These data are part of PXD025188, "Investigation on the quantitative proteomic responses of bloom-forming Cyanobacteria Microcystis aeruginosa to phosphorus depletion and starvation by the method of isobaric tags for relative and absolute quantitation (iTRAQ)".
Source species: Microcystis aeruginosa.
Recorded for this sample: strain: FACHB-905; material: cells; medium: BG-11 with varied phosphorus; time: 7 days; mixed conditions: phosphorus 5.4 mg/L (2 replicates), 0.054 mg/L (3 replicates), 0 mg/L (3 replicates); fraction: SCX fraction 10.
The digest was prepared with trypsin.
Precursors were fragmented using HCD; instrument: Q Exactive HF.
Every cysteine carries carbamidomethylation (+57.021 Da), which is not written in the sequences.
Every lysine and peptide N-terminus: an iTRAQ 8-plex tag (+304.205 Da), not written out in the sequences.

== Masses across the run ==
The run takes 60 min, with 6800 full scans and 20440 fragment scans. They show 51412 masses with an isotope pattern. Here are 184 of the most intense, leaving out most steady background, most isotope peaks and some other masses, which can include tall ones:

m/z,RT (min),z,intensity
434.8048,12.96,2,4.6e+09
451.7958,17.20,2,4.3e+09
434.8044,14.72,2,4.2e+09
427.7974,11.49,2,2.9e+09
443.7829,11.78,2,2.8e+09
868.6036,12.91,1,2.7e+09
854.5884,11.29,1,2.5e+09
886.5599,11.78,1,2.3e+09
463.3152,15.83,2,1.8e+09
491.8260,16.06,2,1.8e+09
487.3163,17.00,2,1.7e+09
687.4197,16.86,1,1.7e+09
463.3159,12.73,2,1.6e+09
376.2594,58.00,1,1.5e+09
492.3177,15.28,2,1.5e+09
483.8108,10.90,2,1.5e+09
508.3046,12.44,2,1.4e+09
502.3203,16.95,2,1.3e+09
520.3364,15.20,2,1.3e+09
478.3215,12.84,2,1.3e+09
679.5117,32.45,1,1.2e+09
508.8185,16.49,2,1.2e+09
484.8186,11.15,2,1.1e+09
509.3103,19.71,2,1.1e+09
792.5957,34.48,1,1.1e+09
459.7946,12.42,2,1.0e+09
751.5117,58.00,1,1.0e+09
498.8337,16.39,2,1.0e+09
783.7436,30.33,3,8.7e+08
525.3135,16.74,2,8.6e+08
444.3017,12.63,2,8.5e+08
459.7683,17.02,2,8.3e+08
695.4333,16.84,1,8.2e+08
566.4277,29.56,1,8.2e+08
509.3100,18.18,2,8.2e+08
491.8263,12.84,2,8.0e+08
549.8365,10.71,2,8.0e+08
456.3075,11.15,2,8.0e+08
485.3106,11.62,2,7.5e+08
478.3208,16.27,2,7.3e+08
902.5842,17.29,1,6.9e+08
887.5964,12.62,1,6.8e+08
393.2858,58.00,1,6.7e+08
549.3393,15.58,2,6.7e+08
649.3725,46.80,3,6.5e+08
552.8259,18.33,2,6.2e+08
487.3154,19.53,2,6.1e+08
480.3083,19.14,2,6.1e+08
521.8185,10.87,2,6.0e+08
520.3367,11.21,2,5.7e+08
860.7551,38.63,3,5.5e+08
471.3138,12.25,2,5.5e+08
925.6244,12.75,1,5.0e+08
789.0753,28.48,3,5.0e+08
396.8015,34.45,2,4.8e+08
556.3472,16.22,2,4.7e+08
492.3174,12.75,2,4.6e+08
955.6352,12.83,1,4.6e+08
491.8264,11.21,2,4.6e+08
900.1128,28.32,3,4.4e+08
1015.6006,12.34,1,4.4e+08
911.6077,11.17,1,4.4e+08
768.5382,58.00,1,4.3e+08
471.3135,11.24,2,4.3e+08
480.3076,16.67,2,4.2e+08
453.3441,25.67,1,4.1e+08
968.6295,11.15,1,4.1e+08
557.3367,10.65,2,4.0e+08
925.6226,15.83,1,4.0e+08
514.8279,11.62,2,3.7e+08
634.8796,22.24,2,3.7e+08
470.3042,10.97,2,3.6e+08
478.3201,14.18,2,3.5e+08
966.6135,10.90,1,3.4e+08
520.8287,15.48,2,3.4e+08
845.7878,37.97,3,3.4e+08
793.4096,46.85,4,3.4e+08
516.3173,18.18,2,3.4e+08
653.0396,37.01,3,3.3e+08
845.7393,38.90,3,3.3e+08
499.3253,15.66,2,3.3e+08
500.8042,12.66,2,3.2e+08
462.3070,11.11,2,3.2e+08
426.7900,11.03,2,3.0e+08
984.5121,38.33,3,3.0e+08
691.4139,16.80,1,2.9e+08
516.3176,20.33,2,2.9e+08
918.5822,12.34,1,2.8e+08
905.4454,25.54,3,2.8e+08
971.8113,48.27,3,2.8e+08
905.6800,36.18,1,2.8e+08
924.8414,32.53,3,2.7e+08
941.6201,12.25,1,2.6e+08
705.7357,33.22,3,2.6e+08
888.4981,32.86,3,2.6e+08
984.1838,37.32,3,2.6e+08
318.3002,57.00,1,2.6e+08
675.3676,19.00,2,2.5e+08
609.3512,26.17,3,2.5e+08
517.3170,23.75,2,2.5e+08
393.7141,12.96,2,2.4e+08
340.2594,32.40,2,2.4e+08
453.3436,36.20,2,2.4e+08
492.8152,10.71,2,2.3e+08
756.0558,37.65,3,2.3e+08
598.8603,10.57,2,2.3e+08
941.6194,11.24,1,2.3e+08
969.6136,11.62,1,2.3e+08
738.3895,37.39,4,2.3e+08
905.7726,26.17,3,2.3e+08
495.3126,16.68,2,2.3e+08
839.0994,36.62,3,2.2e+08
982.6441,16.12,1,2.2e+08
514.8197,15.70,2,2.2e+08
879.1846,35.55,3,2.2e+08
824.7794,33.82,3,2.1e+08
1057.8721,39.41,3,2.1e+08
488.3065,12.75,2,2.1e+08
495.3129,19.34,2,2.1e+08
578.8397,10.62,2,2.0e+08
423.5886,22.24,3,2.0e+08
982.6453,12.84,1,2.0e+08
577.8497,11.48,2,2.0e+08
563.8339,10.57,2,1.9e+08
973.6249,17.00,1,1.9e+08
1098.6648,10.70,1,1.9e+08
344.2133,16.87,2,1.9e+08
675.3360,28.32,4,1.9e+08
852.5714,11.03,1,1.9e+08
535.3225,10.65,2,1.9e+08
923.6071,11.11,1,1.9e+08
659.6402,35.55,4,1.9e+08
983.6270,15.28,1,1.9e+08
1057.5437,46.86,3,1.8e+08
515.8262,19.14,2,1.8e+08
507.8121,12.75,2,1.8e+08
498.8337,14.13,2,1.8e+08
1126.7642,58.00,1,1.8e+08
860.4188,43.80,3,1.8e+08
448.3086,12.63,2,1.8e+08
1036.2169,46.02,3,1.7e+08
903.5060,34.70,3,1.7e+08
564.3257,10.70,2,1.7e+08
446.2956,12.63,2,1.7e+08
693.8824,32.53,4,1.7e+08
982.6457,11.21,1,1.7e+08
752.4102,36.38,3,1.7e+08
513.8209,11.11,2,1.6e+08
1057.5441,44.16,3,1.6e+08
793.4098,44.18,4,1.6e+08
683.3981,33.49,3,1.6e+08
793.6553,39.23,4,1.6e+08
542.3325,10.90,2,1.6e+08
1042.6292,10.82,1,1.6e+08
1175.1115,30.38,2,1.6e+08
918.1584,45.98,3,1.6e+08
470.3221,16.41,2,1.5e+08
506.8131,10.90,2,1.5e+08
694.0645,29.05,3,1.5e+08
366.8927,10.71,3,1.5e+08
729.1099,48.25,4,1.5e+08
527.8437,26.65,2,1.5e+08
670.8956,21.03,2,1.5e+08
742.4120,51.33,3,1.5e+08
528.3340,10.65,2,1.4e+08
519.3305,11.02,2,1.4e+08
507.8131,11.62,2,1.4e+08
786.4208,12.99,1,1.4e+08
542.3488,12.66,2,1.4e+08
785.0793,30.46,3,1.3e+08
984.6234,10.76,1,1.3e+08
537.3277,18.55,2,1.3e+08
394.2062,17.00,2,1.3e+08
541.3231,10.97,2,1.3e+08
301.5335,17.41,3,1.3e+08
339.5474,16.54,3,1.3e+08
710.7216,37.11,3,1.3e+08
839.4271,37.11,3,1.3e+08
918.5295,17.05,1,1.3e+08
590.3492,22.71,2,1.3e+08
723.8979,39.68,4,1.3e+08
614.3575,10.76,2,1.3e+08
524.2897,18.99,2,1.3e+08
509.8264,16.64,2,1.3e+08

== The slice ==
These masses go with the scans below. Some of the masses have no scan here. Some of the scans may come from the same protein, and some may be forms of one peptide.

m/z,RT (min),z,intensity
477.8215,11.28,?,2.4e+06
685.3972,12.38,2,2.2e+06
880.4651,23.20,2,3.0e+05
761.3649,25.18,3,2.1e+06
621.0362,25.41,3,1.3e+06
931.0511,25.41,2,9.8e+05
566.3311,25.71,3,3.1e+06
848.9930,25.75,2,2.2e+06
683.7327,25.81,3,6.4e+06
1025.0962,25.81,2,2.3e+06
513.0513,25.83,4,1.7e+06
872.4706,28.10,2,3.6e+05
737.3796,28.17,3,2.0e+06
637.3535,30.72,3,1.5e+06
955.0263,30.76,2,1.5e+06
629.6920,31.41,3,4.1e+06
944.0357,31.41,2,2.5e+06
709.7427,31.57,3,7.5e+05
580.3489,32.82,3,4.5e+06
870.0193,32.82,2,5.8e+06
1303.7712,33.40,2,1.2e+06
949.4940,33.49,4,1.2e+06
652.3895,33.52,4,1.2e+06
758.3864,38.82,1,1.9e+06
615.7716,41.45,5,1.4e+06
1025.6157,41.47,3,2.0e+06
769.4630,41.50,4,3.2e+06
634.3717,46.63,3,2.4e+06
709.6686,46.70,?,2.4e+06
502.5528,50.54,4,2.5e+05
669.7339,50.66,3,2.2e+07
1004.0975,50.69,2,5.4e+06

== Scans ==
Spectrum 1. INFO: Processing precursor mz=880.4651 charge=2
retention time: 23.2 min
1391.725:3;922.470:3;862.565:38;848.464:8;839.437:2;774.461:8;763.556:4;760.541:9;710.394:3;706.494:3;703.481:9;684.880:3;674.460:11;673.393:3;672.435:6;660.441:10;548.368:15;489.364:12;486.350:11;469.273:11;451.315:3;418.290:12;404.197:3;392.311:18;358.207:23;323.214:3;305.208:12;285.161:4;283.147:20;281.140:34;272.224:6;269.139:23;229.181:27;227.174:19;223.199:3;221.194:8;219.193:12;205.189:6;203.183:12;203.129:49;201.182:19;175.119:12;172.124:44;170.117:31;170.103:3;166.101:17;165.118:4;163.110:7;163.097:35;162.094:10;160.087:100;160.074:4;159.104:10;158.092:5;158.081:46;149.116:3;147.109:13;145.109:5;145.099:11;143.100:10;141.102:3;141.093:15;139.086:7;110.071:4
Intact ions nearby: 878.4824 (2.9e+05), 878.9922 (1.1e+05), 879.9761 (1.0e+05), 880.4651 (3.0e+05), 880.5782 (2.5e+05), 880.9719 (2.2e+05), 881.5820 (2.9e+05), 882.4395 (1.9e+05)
Assignment: LYEEM(+15.99)PEPK
Estimated confidence: 0.90
Source protein: NAD(P)H-quinone oxidoreductase subunit K (ndhK, B0JSV5)
Matched peaks:
- whole tag, 305.208
- b(1), 418.290
- y(1), 451.315
- y(2), 548.368
- b(3), 710.394
- y(4), 774.461
- b(4), 839.437
- precursor-64(2+), 848.464
- b(5)-64, 922.470

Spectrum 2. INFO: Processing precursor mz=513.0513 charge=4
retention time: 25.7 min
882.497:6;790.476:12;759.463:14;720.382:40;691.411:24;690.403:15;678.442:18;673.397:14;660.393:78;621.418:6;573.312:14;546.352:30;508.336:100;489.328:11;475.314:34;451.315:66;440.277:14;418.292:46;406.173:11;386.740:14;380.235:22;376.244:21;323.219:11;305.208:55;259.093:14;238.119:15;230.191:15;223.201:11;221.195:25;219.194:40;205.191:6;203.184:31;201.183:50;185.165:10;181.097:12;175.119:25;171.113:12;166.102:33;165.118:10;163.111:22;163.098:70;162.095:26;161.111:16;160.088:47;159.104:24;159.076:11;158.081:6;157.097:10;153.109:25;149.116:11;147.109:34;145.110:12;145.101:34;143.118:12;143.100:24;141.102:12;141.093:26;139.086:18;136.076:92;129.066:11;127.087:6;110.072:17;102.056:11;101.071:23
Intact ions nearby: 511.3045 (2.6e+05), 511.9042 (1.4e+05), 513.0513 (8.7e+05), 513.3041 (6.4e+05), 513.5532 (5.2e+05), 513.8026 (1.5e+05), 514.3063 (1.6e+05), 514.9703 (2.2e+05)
Assignment: LGANVASAQGPTGLGK
Estimated confidence: 0.99
Source protein: Photosystem II CP43 reaction center protein (psbC, B0JR68)
Matched peaks:
- Imm-Q, 101.071
- whole tag, 305.208
- b(1), 418.292
- y(1), 451.315
- b(2), 475.314
- y(2), 508.336
- b(3), 546.352
- y(3), 621.418
- b(4), 660.393
- y(4), 678.442
- b(5), 759.463

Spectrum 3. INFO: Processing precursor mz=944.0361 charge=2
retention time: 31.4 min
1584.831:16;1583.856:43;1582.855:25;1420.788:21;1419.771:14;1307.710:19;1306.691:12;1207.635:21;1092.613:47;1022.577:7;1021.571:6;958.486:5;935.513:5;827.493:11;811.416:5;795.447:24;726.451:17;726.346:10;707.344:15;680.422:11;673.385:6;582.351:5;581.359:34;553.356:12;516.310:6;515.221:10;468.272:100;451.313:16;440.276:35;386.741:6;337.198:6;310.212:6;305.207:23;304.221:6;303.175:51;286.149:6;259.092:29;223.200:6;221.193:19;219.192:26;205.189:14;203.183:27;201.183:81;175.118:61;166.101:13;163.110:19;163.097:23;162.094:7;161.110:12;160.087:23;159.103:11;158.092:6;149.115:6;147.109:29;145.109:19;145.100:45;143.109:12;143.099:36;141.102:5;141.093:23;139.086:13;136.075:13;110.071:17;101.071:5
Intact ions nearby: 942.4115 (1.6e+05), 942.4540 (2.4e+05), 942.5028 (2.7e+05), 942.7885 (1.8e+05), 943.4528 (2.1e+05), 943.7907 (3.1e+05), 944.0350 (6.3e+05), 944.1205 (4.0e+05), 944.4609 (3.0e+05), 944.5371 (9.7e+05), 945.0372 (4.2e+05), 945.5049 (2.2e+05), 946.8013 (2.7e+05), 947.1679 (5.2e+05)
Assignment: YLVDAGHTPIVLER
Estimated confidence: 0.99
Source protein: Phytoene dehydrogenase (pds, B0JT71)
Matched peaks:
- Imm-H, 110.071
- Imm-Y, 136.075
- y(1)-17, 158.092
- y(1), 175.118
- y(2)-18, 286.149
- PIV internal, 310.212
- a(1), 440.276
- b(1), 468.272
- y(4), 516.310
- a(2), 553.356
- b(2), 581.359
- b(3), 680.422
- y(6), 726.451
- b(4), 795.447
- y(7), 827.493
- precursor-17(2+), 935.513
- y(9), 1021.571
- y(9) iso1, 1022.577
- y(10), 1092.613
- y(11), 1207.635
- y(12), 1306.691
- y(13), 1419.771

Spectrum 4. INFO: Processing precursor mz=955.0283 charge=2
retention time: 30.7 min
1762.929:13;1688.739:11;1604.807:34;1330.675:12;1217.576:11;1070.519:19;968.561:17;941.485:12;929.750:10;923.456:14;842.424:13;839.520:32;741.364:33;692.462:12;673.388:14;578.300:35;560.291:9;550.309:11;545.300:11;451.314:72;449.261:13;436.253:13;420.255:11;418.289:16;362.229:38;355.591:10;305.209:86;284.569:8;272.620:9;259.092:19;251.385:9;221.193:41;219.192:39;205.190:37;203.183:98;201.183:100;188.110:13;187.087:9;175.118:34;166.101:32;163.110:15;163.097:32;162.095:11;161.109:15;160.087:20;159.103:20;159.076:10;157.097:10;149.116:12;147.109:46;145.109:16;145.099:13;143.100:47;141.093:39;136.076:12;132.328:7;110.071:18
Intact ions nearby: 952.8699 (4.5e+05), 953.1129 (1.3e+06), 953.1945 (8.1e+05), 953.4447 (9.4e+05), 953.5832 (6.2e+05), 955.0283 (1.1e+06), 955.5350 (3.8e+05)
Assignment: GSEYTVEFLQK
Estimated confidence: 0.99
Source protein: Nitrogen regulatory protein P-II (glnB, B0JI06)
Matched peaks:
- Imm-Y, 136.076
- whole tag, 305.209
- b(1), 362.229
- b(2), 449.261
- y(1), 451.314
- a(3), 550.309
- b(3)-18, 560.291
- b(3), 578.300
- y(3), 692.462
- b(4), 741.364
- y(4), 839.520
- b(5), 842.424
- b(6)-18, 923.456
- b(6), 941.485
- y(5), 968.561
- b(7), 1070.519
- b(8), 1217.576
- b(9), 1330.675

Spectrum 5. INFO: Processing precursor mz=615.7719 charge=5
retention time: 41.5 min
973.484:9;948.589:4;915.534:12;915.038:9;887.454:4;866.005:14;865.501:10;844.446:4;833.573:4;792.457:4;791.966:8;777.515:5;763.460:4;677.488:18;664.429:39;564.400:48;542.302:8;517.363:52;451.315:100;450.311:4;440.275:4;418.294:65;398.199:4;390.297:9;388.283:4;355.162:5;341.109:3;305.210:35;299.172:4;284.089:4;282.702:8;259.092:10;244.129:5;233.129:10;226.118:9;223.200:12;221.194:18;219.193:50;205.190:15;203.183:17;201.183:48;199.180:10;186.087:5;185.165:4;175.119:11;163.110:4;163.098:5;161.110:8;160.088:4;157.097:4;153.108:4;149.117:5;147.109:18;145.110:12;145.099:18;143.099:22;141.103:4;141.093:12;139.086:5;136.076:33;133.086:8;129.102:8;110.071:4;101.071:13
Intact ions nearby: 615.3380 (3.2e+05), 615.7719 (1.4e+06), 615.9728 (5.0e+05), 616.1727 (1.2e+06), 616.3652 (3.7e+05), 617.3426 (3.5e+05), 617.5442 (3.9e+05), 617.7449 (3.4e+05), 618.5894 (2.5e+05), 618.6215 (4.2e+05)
Assignment: IVFINSDKGFVLGQN(+0.98)GVLLK
Estimated confidence: 0.85
Source protein: Photosystem II assembly protein Ycf48 (ycf48, B3DF98)
Matched peaks:
- Imm-Q, 101.071
- GV-28 internal, 129.102
- GV internal, 157.097
- GQ internal, 186.087
- y(2)(2+), 282.702
- LGQ internal, 299.172
- whole tag, 305.210
- a(1), 390.297
- b(1), 418.294
- y(1), 451.315
- b(2), 517.363
- y(2), 564.400
- b(3), 664.429
- y(3), 677.488
- b(8)(2+), 763.460
- b(4), 777.515
- b(9)(2+), 791.966
- y(5), 833.573
- b(10)(2+), 865.501
- b(10)(2+) iso1, 866.005
- b(11)(2+), 915.038
- b(11)(2+) iso1, 915.534
- y(6), 948.589

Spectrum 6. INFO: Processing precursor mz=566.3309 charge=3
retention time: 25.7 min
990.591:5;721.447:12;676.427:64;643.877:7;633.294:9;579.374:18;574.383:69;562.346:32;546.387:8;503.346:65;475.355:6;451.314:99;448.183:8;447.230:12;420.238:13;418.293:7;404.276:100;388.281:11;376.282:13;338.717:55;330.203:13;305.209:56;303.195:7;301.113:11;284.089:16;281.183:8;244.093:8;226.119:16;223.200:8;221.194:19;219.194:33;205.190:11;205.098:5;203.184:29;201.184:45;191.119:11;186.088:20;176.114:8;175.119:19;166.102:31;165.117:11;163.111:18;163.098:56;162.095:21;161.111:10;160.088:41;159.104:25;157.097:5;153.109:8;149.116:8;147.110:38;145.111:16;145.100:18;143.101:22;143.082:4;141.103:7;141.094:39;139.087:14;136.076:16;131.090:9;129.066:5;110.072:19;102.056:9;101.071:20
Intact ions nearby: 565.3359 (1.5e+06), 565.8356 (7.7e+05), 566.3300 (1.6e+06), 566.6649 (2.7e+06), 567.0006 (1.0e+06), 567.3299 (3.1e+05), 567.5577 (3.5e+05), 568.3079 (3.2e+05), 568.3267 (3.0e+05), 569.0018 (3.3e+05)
Assignment: VVAFGQDPQK
Estimated confidence: 0.99
Source protein: CP12 polypeptide (MAE_59170, B0JJ31)
Matched peaks:
- Imm-Q, 101.071
- GQD internal, 301.113
- whole tag, 305.209
- y(3)-17(2+), 330.203
- y(3)(2+), 338.717
- a(1), 376.282
- b(1), 404.276
- FGQD internal, 448.183
- y(1), 451.314
- a(2), 475.355
- b(2), 503.346
- a(3), 546.387
- y(2)-17, 562.346
- b(3), 574.383
- y(2), 579.374
- y(3), 676.427
- b(4), 721.447

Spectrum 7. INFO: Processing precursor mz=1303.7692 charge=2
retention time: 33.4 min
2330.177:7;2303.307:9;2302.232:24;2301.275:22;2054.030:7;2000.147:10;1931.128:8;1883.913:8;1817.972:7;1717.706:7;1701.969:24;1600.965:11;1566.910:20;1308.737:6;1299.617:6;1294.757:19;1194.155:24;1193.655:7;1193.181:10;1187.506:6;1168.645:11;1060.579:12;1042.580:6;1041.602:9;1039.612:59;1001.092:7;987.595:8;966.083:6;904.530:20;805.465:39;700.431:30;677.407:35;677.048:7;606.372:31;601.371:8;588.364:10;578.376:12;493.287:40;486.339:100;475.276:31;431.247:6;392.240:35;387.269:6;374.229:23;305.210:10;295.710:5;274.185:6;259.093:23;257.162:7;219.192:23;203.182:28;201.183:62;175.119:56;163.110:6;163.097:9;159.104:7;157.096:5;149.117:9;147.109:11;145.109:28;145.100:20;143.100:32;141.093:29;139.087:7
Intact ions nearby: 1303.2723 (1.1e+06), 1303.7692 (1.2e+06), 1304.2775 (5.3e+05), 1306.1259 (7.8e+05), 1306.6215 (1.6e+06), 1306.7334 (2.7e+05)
Assignment: STIAQVTKEPIEVDVIVR at M+1
Estimated confidence: 0.99
Source protein: Pyruvate/2-oxoglutarate dehydrogenase complex,dihydrolipoamide dehydrogenase (E3) component (MAE_46800, B0JUQ4)
Matched peaks:
- y(1), 175.119
- y(2)-17, 257.162
- y(2), 274.185
- whole tag, 305.210
- y(3), 387.269
- b(1), 392.240
- b(2)-18, 475.276
- y(4), 486.339
- b(2), 493.287
- a(3), 578.376
- b(3)-18, 588.364
- y(5), 601.371
- b(3), 606.372
- b(4), 677.407
- y(6), 700.431
- b(5), 805.465
- b(6), 904.530
- y(9), 1039.612
- y(10), 1168.645
- precursor-17(2+), 1294.757
- b(9), 1566.910
- y(11), 1600.965
- y(12), 1701.969
- y(15), 2000.147

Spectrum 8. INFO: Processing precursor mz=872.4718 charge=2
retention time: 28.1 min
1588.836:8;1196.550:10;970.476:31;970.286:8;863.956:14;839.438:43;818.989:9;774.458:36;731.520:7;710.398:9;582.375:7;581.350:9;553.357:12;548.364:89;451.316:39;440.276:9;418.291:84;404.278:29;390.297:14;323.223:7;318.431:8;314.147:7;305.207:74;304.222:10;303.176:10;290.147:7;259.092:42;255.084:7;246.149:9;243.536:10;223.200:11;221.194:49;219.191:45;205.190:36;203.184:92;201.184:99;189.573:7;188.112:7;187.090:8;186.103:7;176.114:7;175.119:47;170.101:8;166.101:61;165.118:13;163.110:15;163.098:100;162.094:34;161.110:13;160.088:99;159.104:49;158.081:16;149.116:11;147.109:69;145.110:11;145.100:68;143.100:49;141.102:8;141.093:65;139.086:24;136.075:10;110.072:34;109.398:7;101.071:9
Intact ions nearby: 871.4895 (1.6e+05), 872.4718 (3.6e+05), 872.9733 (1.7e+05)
Compared with scan 1, this peptide measures about 15.99 Da lighter. Recurring here: that scan's b(1), b(3), b(4), y(1), y(2) and y(4).
Assignment: LYEEMPEPK
Estimated confidence: 0.99
Source protein: NAD(P)H-quinone oxidoreductase subunit K (ndhK, B0JSV5)
Matched peaks:
- Imm-Y, 136.075
- whole tag, 305.207
- a(1), 390.297
- b(1), 418.291
- y(1), 451.316
- y(2), 548.364
- a(2), 553.357
- b(2), 581.350
- b(3), 710.398
- y(4), 774.458
- b(4), 839.438
- precursor-17(2+), 863.956
- b(5), 970.476
- b(7), 1196.550

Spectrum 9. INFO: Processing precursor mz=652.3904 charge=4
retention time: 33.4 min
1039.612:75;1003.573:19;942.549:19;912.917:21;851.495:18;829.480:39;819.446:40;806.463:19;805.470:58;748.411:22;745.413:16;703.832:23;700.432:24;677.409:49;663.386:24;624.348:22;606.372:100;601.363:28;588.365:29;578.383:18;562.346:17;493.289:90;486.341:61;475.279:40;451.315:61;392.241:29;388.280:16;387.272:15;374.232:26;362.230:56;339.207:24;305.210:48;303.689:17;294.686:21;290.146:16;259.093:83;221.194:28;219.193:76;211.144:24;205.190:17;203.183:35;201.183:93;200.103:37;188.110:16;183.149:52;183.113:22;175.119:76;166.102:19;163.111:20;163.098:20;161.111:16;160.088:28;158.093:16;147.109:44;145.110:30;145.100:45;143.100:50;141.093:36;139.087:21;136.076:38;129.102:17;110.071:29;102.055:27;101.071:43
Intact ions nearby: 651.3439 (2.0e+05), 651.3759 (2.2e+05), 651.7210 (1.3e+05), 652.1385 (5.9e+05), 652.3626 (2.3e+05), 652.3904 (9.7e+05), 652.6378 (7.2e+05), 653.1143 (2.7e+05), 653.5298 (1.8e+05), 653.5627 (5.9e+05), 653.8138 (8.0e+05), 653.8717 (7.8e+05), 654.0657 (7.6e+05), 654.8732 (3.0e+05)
Assignment: STIAQVTKEPIEVDVIVR at M+1
Estimated confidence: 0.99
Source protein: Pyruvate/2-oxoglutarate dehydrogenase complex,dihydrolipoamide dehydrogenase (E3) component (MAE_46800, B0JUQ4)
Matched peaks:
- Imm-Q, 101.071
- Imm-E, 102.055
- y(1)-17, 158.093
- y(1), 175.119
- whole tag, 305.210
- y(3), 387.272
- b(1), 392.241
- b(2)-18, 475.279
- y(4), 486.341
- b(2), 493.289
- a(3), 578.383
- b(3)-18, 588.365
- y(5), 601.363
- b(3), 606.372
- b(4), 677.409
- y(6), 700.432
- b(5), 805.470
- y(7), 829.480
- y(12)(2+), 851.495
- y(8), 942.549
- y(9), 1039.612

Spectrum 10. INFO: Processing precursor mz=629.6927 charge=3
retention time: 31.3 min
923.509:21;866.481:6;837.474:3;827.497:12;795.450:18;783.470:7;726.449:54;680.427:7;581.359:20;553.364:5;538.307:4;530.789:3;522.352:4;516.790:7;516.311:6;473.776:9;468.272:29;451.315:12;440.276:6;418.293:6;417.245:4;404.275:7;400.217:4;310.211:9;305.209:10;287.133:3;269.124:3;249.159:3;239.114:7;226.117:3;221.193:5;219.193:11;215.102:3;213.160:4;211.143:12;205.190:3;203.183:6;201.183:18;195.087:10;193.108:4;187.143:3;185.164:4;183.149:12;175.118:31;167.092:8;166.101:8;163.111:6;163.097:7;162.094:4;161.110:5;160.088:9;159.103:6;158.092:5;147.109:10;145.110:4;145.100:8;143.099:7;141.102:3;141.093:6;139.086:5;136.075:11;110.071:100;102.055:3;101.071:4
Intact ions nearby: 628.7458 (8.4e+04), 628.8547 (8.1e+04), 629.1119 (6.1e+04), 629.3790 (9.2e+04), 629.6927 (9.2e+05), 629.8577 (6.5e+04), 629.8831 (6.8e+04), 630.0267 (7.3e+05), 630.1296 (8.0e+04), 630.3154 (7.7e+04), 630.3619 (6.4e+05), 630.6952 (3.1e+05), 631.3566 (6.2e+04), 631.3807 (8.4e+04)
Same neutral mass as scan 3, in a different charge state and at about the same time. Recurring here: scan 3's b(1), b(2), b(3), b(4), y(1), y(4), y(6) and y(7).
Assignment: YLVDAGHTPIVLER
Estimated confidence: 0.99
Source protein: Phytoene dehydrogenase (pds, B0JT71)
Matched peaks:
- Imm-E, 102.055
- Imm-H, 110.071
- Imm-Y, 136.075
- y(1)-17, 158.092
- GH-28 internal, 167.092
- y(1), 175.118
- PI-28 internal, 183.149
- LV-28 internal, 185.164
- GH internal, 195.087
- PI internal, 211.143
- LV internal, 213.160
- VD internal, 215.102
- HT internal, 239.114
- y(2)-17, 287.133
- PIV internal, 310.211
- y(3)-17, 400.217
- y(3), 417.245
- a(1), 440.276
- b(1), 468.272
- y(8)-18(2+), 473.776
- y(4), 516.311
- b(7)(2+), 530.789
- a(2), 553.364
- b(2), 581.359
- b(3), 680.427
- y(6), 726.449
- b(4), 795.450
- y(7), 827.497
- b(6), 923.509

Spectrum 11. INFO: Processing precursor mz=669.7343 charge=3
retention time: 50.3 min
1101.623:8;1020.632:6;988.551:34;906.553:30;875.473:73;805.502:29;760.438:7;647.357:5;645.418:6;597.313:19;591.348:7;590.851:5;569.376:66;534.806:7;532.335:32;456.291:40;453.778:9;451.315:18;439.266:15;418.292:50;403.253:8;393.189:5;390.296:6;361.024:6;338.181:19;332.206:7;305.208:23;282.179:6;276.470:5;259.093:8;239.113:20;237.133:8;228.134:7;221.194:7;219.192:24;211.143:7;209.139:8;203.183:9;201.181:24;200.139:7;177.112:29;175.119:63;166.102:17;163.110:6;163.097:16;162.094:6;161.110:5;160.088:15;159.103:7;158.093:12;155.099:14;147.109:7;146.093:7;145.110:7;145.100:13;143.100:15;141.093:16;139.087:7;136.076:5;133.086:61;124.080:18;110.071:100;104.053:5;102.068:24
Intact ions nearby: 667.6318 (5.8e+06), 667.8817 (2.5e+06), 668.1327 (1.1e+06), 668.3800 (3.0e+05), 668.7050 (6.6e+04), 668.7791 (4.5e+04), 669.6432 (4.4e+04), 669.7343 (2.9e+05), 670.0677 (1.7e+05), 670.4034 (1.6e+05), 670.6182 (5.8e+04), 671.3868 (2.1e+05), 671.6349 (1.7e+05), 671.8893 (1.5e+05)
Assignment: INIDDLITHVLPLAR
Estimated confidence: 0.99
Source protein: S-(hydroxymethyl)glutathione dehydrogenase (MAE_21280, B0JFU5)
Matched peaks:
- Imm-H, 110.071
- y(1)-17, 158.093
- y(1), 175.119
- NI-28 internal, 200.139
- HV-28 internal, 209.139
- LP internal, 211.143
- NI internal, 228.134
- HV internal, 237.133
- TH internal, 239.113
- PLA internal, 282.179
- THV internal, 338.181
- a(1), 390.296
- y(7)(2+), 403.253
- b(1), 418.292
- y(4)-17, 439.266
- y(8)(2+), 453.778
- y(4), 456.291
- b(2), 532.335
- y(5), 569.376
- b(3), 645.418
- b(4), 760.438
- y(7), 805.502
- b(5), 875.473
- y(8), 906.553
- b(6), 988.551
- b(7), 1101.623

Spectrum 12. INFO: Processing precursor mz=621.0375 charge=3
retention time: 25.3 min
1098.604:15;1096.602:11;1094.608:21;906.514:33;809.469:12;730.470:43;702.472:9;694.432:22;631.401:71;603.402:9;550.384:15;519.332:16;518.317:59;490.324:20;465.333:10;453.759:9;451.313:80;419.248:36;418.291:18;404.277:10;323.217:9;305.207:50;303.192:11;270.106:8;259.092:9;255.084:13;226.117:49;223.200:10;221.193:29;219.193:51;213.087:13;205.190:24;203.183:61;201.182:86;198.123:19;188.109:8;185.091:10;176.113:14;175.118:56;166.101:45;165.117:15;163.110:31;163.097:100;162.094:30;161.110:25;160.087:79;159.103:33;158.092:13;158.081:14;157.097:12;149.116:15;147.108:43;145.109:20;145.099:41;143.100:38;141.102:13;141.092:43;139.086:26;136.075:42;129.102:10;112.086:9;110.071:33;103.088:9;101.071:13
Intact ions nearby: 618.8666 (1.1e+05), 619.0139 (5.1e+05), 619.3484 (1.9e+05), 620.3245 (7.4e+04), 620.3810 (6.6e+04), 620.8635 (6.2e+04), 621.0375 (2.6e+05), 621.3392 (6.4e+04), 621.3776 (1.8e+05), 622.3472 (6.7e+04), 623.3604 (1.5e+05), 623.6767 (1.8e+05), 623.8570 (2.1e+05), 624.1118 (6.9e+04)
Assignment: NVLVPQPDGSVK
Estimated confidence: 0.99
Source protein: Pyruvate/2-oxoglutarate dehydrogenase complex,dihydrolipoamide dehydrogenase (E3) component (MAE_46800, B0JUQ4)
Matched peaks:
- Imm-Q, 101.071
- PDG internal, 270.106
- whole tag, 305.207
- b(1), 419.248
- y(1), 451.313
- y(6)(2+), 453.759
- a(2), 490.324
- b(2), 518.317
- y(2), 550.384
- a(3), 603.402
- b(3), 631.401
- y(4), 694.432
- a(4), 702.472
- b(4), 730.470
- y(5), 809.469
- y(6), 906.514

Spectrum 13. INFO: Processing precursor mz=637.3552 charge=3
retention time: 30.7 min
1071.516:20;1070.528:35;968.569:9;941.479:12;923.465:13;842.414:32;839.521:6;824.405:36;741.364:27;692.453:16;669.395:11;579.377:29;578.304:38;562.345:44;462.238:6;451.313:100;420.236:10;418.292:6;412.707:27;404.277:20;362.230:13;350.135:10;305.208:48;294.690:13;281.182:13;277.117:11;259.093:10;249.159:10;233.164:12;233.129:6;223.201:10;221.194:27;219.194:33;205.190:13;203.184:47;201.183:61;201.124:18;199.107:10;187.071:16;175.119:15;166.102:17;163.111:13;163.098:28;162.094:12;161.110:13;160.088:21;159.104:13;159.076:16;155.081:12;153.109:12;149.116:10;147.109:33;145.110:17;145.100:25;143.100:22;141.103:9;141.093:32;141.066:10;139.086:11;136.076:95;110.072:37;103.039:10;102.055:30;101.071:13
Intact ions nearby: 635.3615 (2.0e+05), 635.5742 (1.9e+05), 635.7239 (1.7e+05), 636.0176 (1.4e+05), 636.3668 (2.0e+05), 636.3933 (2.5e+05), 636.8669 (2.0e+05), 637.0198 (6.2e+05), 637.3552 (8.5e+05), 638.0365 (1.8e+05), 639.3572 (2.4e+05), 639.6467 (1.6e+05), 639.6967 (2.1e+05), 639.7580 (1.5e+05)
Assignment: GSEYTVEFLQK at M+1
Estimated confidence: 0.99
Source protein: Nitrogen regulatory protein P-II (glnB, B0JI06)
Matched peaks:
- Imm-Q, 101.071
- Imm-E, 102.055
- Imm-Y, 136.076
- whole tag, 305.208
- b(1), 362.230
- y(1), 451.313
- y(2)-17, 562.345
- b(3), 578.304
- y(2), 579.377
- y(3), 692.453
- b(4), 741.364
- b(5)-18, 824.405
- y(4), 839.521
- b(5), 842.414
- b(6)-18, 923.465
- b(6), 941.479
- y(5), 968.569
- b(7), 1070.528

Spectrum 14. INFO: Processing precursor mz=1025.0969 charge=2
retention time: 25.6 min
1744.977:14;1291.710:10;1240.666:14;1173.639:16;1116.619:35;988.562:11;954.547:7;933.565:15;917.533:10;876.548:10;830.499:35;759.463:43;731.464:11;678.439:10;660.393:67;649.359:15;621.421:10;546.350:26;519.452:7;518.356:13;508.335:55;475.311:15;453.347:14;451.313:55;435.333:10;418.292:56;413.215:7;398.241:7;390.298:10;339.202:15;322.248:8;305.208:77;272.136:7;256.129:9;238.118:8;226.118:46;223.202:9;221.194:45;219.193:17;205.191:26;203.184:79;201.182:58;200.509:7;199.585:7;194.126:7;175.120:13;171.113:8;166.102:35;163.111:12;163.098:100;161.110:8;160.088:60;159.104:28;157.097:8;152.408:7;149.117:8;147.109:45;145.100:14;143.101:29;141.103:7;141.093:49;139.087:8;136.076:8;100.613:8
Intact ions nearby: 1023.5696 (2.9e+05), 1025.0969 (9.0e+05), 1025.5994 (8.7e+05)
Same neutral mass as scan 2, in a different charge state and at about the same time. Recurring here: that scan's b(2), b(3), b(4), b(5), y(1), y(2), y(3) and y(4).
Assignment: LGANVASAQGPTGLGK
Estimated confidence: 0.99
Source protein: Photosystem II CP43 reaction center protein (psbC, B0JR68)
Matched peaks:
- GPT-18 internal, 238.118
- GPT internal, 256.129
- whole tag, 305.208
- a(1), 390.298
- b(1), 418.292
- y(1), 451.313
- b(2), 475.311
- y(2), 508.335
- a(3), 518.356
- b(3), 546.350
- y(3), 621.421
- b(4), 660.393
- y(4), 678.439
- a(5), 731.464
- b(5), 759.463
- b(6), 830.499
- y(6), 876.548
- b(7), 917.533
- y(7), 933.565
- b(8), 988.562
- b(9), 1116.619
- b(10), 1173.639

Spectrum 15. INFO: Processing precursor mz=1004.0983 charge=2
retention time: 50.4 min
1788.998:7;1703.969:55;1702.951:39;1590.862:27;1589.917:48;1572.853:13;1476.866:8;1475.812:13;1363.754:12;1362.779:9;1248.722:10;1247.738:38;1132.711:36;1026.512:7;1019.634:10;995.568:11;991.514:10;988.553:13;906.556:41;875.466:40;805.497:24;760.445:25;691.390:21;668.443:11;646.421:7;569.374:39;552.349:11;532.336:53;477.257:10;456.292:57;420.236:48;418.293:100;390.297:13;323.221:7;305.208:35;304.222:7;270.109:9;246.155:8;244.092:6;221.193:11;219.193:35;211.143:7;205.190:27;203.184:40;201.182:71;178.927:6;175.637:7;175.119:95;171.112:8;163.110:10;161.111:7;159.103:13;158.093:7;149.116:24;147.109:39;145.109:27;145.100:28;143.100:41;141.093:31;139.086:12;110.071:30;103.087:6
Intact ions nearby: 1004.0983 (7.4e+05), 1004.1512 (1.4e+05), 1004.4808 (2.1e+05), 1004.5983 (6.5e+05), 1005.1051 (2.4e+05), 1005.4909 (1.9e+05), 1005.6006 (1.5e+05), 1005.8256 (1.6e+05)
The same neutral mass as scan 11, at another charge and at about the same time. Shared peaks include that scan's b(4), b(5), b(6), y(1), y(4), y(5), y(7) and y(8).
Assignment: INIDDLITHVLPLAR
Estimated confidence: 0.99
Source protein: S-(hydroxymethyl)glutathione dehydrogenase (MAE_21280, B0JFU5)
Matched peaks:
- Imm-H, 110.071
- y(1)-17, 158.093
- y(1), 175.119
- LP internal, 211.143
- y(2), 246.155
- whole tag, 305.208
- a(1), 390.297
- b(1), 418.293
- y(4), 456.292
- b(2), 532.336
- y(5)-17, 552.349
- y(5), 569.374
- y(6), 668.443
- b(4), 760.445
- y(7), 805.497
- b(5), 875.466
- y(8), 906.556
- b(6), 988.553
- precursor-17(2+), 995.568
- y(9), 1019.634
- y(10), 1132.711
- y(11), 1247.738
- y(12), 1362.779
- y(14)-17, 1572.853
- y(14), 1589.917

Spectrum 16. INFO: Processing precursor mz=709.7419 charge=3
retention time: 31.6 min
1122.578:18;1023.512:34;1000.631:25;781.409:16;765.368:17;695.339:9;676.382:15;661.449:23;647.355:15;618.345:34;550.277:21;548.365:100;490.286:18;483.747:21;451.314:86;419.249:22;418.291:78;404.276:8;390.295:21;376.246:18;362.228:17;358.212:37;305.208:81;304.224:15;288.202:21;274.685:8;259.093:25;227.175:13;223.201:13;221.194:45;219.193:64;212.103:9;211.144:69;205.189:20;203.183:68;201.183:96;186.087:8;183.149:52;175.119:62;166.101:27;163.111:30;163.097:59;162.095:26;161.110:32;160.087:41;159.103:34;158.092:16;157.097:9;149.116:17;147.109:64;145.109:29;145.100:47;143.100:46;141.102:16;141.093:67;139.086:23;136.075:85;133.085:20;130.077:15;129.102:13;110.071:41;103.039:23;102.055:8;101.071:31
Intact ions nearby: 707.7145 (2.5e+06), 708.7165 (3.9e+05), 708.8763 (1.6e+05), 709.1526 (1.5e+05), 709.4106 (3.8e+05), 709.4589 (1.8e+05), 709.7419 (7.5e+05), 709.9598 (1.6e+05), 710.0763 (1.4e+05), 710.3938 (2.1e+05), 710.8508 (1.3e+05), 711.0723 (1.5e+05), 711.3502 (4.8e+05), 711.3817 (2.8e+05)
Assignment: GQQYQGGVPLFVPK at M+1
Estimated confidence: 0.99
Source protein: Tic22-like protein (MAE_38380, B0JPT6)
Matched peaks:
- Imm-Q, 101.071
- Imm-Y, 136.075
- y(2)(2+), 274.685
- whole tag, 305.208
- b(1), 362.228
- y(1), 451.314
- b(2), 490.286
- y(2), 548.365
- b(3), 618.345
- b(4), 781.409
- b(7), 1023.512
- b(8), 1122.578

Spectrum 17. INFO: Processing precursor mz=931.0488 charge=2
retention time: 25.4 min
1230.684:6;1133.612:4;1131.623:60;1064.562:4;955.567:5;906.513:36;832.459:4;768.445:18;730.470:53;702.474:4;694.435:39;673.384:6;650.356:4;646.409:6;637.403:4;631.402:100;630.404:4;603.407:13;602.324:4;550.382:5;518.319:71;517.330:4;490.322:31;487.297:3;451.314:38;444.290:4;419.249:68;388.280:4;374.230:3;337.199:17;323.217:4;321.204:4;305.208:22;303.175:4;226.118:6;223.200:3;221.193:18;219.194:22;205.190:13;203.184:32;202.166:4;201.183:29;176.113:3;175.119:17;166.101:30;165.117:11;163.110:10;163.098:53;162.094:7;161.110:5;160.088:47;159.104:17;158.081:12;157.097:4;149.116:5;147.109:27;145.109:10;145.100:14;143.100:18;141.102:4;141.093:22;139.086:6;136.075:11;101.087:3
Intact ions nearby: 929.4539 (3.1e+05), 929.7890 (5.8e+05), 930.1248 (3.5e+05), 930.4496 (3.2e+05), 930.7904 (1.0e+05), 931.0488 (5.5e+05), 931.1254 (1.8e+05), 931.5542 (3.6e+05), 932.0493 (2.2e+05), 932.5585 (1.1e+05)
Same neutral mass as scan 12, in a different charge state and at about the same time. Recurring here: that scan's b(1), b(2), b(3), b(4), y(1), y(2), y(4) and y(6).
Assignment: NVLVPQPDGSVK
Estimated confidence: 0.99
Source protein: Pyruvate/2-oxoglutarate dehydrogenase complex,dihydrolipoamide dehydrogenase (E3) component (MAE_46800, B0JUQ4)
Matched peaks:
- PQ internal, 226.118
- whole tag, 305.208
- b(1), 419.249
- y(1), 451.314
- a(2), 490.322
- b(2), 518.319
- y(2), 550.382
- a(3), 603.407
- b(3), 631.402
- y(4), 694.435
- a(4), 702.474
- b(4), 730.470
- y(6), 906.513
- y(8), 1131.623
- y(9), 1230.684

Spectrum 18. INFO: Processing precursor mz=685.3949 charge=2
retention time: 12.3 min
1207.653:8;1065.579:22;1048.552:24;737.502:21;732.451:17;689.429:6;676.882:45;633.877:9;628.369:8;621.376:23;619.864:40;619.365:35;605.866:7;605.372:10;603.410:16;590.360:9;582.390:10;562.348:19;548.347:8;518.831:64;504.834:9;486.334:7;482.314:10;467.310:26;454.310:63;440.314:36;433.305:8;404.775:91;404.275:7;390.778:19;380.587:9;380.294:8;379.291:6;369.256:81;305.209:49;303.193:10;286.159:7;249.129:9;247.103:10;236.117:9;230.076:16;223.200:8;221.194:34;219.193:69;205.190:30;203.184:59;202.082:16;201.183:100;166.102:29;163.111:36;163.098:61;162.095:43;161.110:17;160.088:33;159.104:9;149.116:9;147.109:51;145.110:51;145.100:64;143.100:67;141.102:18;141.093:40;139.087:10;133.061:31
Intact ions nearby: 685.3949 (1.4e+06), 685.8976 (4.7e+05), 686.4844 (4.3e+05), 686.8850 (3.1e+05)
Assignment: KAVESNN
Estimated confidence: 0.90
Source protein: Poly(3-hydroxyalkanoate) polymerase subunit PhaE (phaE, B0JWT9)
Matched peaks:
- y(1), 133.061
- y(2)-17, 230.076
- y(2), 247.103
- whole tag, 305.209
- b(4)(2+), 518.831
- b(5)(2+), 562.348
- b(6)(2+), 619.365
- b(6)(2+) iso1, 619.864
- precursor-17(2+), 676.882
- b(1), 737.502

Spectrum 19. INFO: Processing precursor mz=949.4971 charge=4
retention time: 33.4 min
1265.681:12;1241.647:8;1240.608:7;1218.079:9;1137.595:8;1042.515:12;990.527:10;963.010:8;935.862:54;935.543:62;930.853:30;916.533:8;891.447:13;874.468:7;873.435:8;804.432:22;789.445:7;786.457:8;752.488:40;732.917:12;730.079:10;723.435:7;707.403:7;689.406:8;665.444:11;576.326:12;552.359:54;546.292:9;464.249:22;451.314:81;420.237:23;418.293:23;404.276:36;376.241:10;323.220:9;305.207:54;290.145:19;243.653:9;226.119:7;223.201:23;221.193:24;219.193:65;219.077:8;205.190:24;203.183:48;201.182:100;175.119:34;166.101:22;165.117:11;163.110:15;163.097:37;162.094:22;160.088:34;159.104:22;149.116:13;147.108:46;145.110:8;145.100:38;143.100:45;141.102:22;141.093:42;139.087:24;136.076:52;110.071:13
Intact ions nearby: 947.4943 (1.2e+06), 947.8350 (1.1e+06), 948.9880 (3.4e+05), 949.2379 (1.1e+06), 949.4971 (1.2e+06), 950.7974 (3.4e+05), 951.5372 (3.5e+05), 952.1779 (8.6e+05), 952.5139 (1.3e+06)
Assignment: DGVLDSVTDQDSKDSTYSMSSTLSLTK at M+2
Estimated confidence: 0.90
Matched peaks:
- Imm-Y, 136.076
- whole tag, 305.207
- b(1), 420.237
- y(1), 451.314
- y(2), 552.359
- b(3), 576.326
- y(3), 665.444
- b(4), 689.406
- b(5), 804.432
- b(7), 990.527
- b(14)(2+), 1042.515
- b(17)(2+), 1218.079

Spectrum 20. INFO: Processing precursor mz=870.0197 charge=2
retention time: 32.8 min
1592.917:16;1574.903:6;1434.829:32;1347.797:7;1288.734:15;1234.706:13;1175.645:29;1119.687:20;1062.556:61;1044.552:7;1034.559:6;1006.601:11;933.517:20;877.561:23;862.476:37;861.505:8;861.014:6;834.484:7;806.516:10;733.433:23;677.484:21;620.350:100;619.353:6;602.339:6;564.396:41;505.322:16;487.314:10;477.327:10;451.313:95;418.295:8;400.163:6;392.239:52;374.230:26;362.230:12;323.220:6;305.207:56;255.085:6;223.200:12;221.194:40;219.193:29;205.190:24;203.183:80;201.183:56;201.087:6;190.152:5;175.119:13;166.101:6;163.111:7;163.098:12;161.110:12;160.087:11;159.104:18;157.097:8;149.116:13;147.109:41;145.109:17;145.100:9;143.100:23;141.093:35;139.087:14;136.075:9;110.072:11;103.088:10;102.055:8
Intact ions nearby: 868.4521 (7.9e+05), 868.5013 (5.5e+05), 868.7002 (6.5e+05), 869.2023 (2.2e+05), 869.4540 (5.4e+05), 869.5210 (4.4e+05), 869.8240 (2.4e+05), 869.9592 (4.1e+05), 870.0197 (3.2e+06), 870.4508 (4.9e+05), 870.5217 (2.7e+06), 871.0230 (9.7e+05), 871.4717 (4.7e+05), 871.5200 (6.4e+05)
Assignment: SLDLEAEIIK
Estimated confidence: 0.99
Source protein: CP12 polypeptide (MAE_59170, B0JJ31)
Matched peaks:
- Imm-E, 102.055
- EA internal, 201.087
- b(1), 392.239
- y(1), 451.313
- a(2), 477.327
- b(2)-18, 487.314
- b(2), 505.322
- y(2), 564.396
- b(3)-18, 602.339
- b(3), 620.350
- y(3), 677.484
- b(4), 733.433
- y(4), 806.516
- a(5), 834.484
- precursor-18(2+), 861.014
- precursor-17(2+), 861.505
- b(5), 862.476
- y(5), 877.561
- b(6), 933.517
- y(6), 1006.601
- a(7), 1034.559
- b(7)-18, 1044.552
- b(7), 1062.556
- y(7), 1119.687
- b(8), 1175.645
- y(8), 1234.706
- b(9), 1288.734
- y(9), 1347.797

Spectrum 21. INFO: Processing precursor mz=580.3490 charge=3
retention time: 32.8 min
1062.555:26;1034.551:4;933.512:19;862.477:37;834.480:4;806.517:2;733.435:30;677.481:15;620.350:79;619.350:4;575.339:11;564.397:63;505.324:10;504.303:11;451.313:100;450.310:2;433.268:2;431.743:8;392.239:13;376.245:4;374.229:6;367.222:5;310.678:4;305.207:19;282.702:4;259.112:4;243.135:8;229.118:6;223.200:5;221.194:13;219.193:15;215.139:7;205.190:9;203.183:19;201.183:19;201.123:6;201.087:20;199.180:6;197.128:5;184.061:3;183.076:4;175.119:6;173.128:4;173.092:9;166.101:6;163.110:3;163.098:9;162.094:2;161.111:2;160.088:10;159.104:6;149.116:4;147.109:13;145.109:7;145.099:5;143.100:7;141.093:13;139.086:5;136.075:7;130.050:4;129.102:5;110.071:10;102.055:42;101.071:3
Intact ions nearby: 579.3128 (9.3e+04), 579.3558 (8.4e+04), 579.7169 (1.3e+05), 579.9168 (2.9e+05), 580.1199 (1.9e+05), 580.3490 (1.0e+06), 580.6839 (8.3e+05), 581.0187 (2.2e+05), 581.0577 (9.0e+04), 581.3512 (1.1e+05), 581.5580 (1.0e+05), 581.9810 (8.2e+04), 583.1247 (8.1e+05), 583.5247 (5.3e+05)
Same neutral mass as scan 20, in a different charge state and at about the same time. Recurring here: that scan's b(4), b(5), b(6), b(7), y(1), y(2), y(3) and y(4).
Assignment: SLDLEAEIIK
Estimated confidence: 0.99
Source protein: CP12 polypeptide (MAE_59170, B0JJ31)
Matched peaks:
- Imm-E, 102.055
- EA-28 internal, 173.092
- EA-18 internal, 183.076
- EA internal, 201.087
- LD-28 internal, 201.123
- LD internal, 229.118
- y(2)(2+), 282.702
- whole tag, 305.207
- b(1), 392.239
- y(1), 451.313
- b(2), 505.324
- y(2), 564.397
- b(3), 620.350
- y(3), 677.481
- b(4), 733.435
- y(4), 806.517
- a(5), 834.480
- b(5), 862.477
- b(6), 933.512
- a(7), 1034.551
- b(7), 1062.555

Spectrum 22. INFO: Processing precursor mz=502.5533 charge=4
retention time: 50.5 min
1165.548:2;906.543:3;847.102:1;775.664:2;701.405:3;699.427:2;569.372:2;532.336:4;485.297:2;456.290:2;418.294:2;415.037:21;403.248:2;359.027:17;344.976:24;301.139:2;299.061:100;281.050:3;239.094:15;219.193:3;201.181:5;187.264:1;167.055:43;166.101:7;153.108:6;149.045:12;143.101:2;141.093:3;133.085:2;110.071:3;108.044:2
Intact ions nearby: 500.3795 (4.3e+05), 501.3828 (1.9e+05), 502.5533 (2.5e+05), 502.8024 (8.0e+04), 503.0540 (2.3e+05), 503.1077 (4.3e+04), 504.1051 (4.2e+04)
Same neutral mass as scan 15, in a different charge state and at about the same time. Recurring here: that scan's b(1), b(2), y(4), y(5) and y(8).
Assignment: INIDDLITHVLPLAR
Estimated confidence: 0.90
Source protein: S-(hydroxymethyl)glutathione dehydrogenase (MAE_21280, B0JFU5)
Matched peaks:
- Imm-H, 110.071
- b(1), 418.294
- y(4), 456.290
- b(2), 532.336
- y(5), 569.372
- y(8), 906.543

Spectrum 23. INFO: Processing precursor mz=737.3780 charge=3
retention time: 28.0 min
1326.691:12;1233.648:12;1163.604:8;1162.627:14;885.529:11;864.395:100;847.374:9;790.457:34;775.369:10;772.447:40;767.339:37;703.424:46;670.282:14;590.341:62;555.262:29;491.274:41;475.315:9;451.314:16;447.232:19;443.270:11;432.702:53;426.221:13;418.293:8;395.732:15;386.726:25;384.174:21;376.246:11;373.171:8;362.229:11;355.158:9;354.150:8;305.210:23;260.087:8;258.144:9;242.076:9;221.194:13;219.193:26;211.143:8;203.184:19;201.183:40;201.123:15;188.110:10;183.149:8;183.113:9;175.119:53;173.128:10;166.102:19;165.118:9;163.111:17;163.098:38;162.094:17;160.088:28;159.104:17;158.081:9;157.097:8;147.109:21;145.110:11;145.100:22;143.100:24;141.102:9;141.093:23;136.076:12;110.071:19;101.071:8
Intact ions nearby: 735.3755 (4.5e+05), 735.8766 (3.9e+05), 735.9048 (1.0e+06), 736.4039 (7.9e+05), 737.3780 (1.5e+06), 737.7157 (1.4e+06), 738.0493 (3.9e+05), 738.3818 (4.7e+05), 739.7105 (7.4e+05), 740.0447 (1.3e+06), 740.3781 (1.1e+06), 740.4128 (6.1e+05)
Assignment: GEVISIGSDALPPDENHR
Estimated confidence: 0.99
Source protein: Hemolysin secretion protein (MAE_54560, B0JGL2)
Matched peaks:
- Imm-H, 110.071
- IS-28 internal, 173.128
- y(1), 175.119
- IS-18 internal, 183.113
- LP-28 internal, 183.149
- IS internal, 201.123
- LP internal, 211.143
- GSD-18 internal, 242.076
- SIG internal, 258.144
- GSD internal, 260.087
- whole tag, 305.210
- b(1), 362.229
- IGSD internal, 373.171
- y(6)(2+), 384.174
- y(3), 426.221
- y(7)(2+), 432.702
- b(2), 491.274
- y(4), 555.262
- b(3), 590.341
- y(5), 670.282
- b(4), 703.424
- y(6), 767.339
- b(5)-18, 772.447
- b(5), 790.457
- y(7)-17, 847.374
- y(7), 864.395
- b(6)-18, 885.529
- b(9), 1162.627
- b(10), 1233.648

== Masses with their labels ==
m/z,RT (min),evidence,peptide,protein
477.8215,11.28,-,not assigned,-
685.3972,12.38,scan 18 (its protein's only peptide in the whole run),KAVESNN,phaE (rests on one peptide)
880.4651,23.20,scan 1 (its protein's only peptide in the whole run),LYEEM(+15.99)PEPK,ndhK (rests on one peptide)
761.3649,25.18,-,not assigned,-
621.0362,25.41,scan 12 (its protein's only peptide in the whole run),NVLVPQPDGSVK,"Pyruvate/2-oxoglutarate dehydrogenase complex,dihydrolipoamide dehydrogenase (E3) component (B0JUQ4) (rests on one peptide)"
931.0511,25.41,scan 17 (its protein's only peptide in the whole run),NVLVPQPDGSVK,"Pyruvate/2-oxoglutarate dehydrogenase complex,dihydrolipoamide dehydrogenase (E3) component (B0JUQ4) (rests on one peptide)"
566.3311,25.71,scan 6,VVAFGQDPQK,CP12 polypeptide (B0JJ31)
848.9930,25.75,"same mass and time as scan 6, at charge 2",VVAFGQDPQK,CP12 polypeptide (B0JJ31)
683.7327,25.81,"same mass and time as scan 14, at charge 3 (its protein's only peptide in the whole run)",LGANVASAQGPTGLGK,psbC (rests on one peptide)
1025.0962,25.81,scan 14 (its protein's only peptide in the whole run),LGANVASAQGPTGLGK,psbC (rests on one peptide)
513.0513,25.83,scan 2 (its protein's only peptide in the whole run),LGANVASAQGPTGLGK,psbC (rests on one peptide)
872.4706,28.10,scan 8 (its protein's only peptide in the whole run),LYEEMPEPK,ndhK (rests on one peptide)
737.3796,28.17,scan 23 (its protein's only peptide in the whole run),GEVISIGSDALPPDENHR,Hemolysin secretion protein (B0JGL2) (rests on one peptide)
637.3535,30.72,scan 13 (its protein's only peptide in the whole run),GSEYTVEFLQK at M+1,glnB (rests on one peptide)
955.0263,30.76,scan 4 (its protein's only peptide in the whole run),GSEYTVEFLQK,glnB (rests on one peptide)
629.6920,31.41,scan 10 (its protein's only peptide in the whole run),YLVDAGHTPIVLER,pds (rests on one peptide)
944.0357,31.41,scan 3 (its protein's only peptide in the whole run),YLVDAGHTPIVLER,pds (rests on one peptide)
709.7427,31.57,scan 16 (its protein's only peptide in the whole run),GQQYQGGVPLFVPK at M+1,Tic22-like protein (B0JPT6) (rests on one peptide)
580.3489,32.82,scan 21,SLDLEAEIIK,CP12 polypeptide (B0JJ31)
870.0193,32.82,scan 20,SLDLEAEIIK,CP12 polypeptide (B0JJ31)
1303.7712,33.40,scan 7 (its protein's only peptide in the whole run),STIAQVTKEPIEVDVIVR at M+1,"Pyruvate/2-oxoglutarate dehydrogenase complex,dihydrolipoamide dehydrogenase (E3) component (B0JUQ4) (rests on one peptide)"
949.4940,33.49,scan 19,DGVLDSVTDQDSKDSTYSMSSTLSLTK at M+2,-
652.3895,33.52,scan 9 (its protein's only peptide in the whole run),STIAQVTKEPIEVDVIVR at M+1,"Pyruvate/2-oxoglutarate dehydrogenase complex,dihydrolipoamide dehydrogenase (E3) component (B0JUQ4) (rests on one peptide)"
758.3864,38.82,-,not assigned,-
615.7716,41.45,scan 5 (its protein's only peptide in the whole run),IVFINSDKGFVLGQN(+0.98)GVLLK,ycf48 (rests on one peptide)
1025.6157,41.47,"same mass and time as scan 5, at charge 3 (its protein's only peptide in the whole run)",IVFINSDKGFVLGQN(+0.98)GVLLK,ycf48 (rests on one peptide)
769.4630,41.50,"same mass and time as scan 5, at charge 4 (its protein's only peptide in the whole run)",IVFINSDKGFVLGQN(+0.98)GVLLK,ycf48 (rests on one peptide)
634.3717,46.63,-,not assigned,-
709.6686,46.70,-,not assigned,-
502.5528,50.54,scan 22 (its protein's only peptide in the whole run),INIDDLITHVLPLAR,S-(hydroxymethyl)glutathione dehydrogenase (B0JFU5) (rests on one peptide)
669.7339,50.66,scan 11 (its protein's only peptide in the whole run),INIDDLITHVLPLAR,S-(hydroxymethyl)glutathione dehydrogenase (B0JFU5) (rests on one peptide)
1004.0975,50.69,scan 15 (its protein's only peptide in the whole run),INIDDLITHVLPLAR,S-(hydroxymethyl)glutathione dehydrogenase (B0JFU5) (rests on one peptide)

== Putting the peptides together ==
- Scans 6, 20 and 21: 2 peptides of CP12 polypeptide (MAE_59170, B0JJ31). These scans cover residues 52-61 and 124-133 of its 197 residues.
- Scans 7, 9, 12 and 17: 2 peptides of Pyruvate/2-oxoglutarate dehydrogenase complex,dihydrolipoamide dehydrogenase (E3) component (MAE_46800, B0JUQ4). These scans cover residues 42-59 and 102-113 of its 177 residues.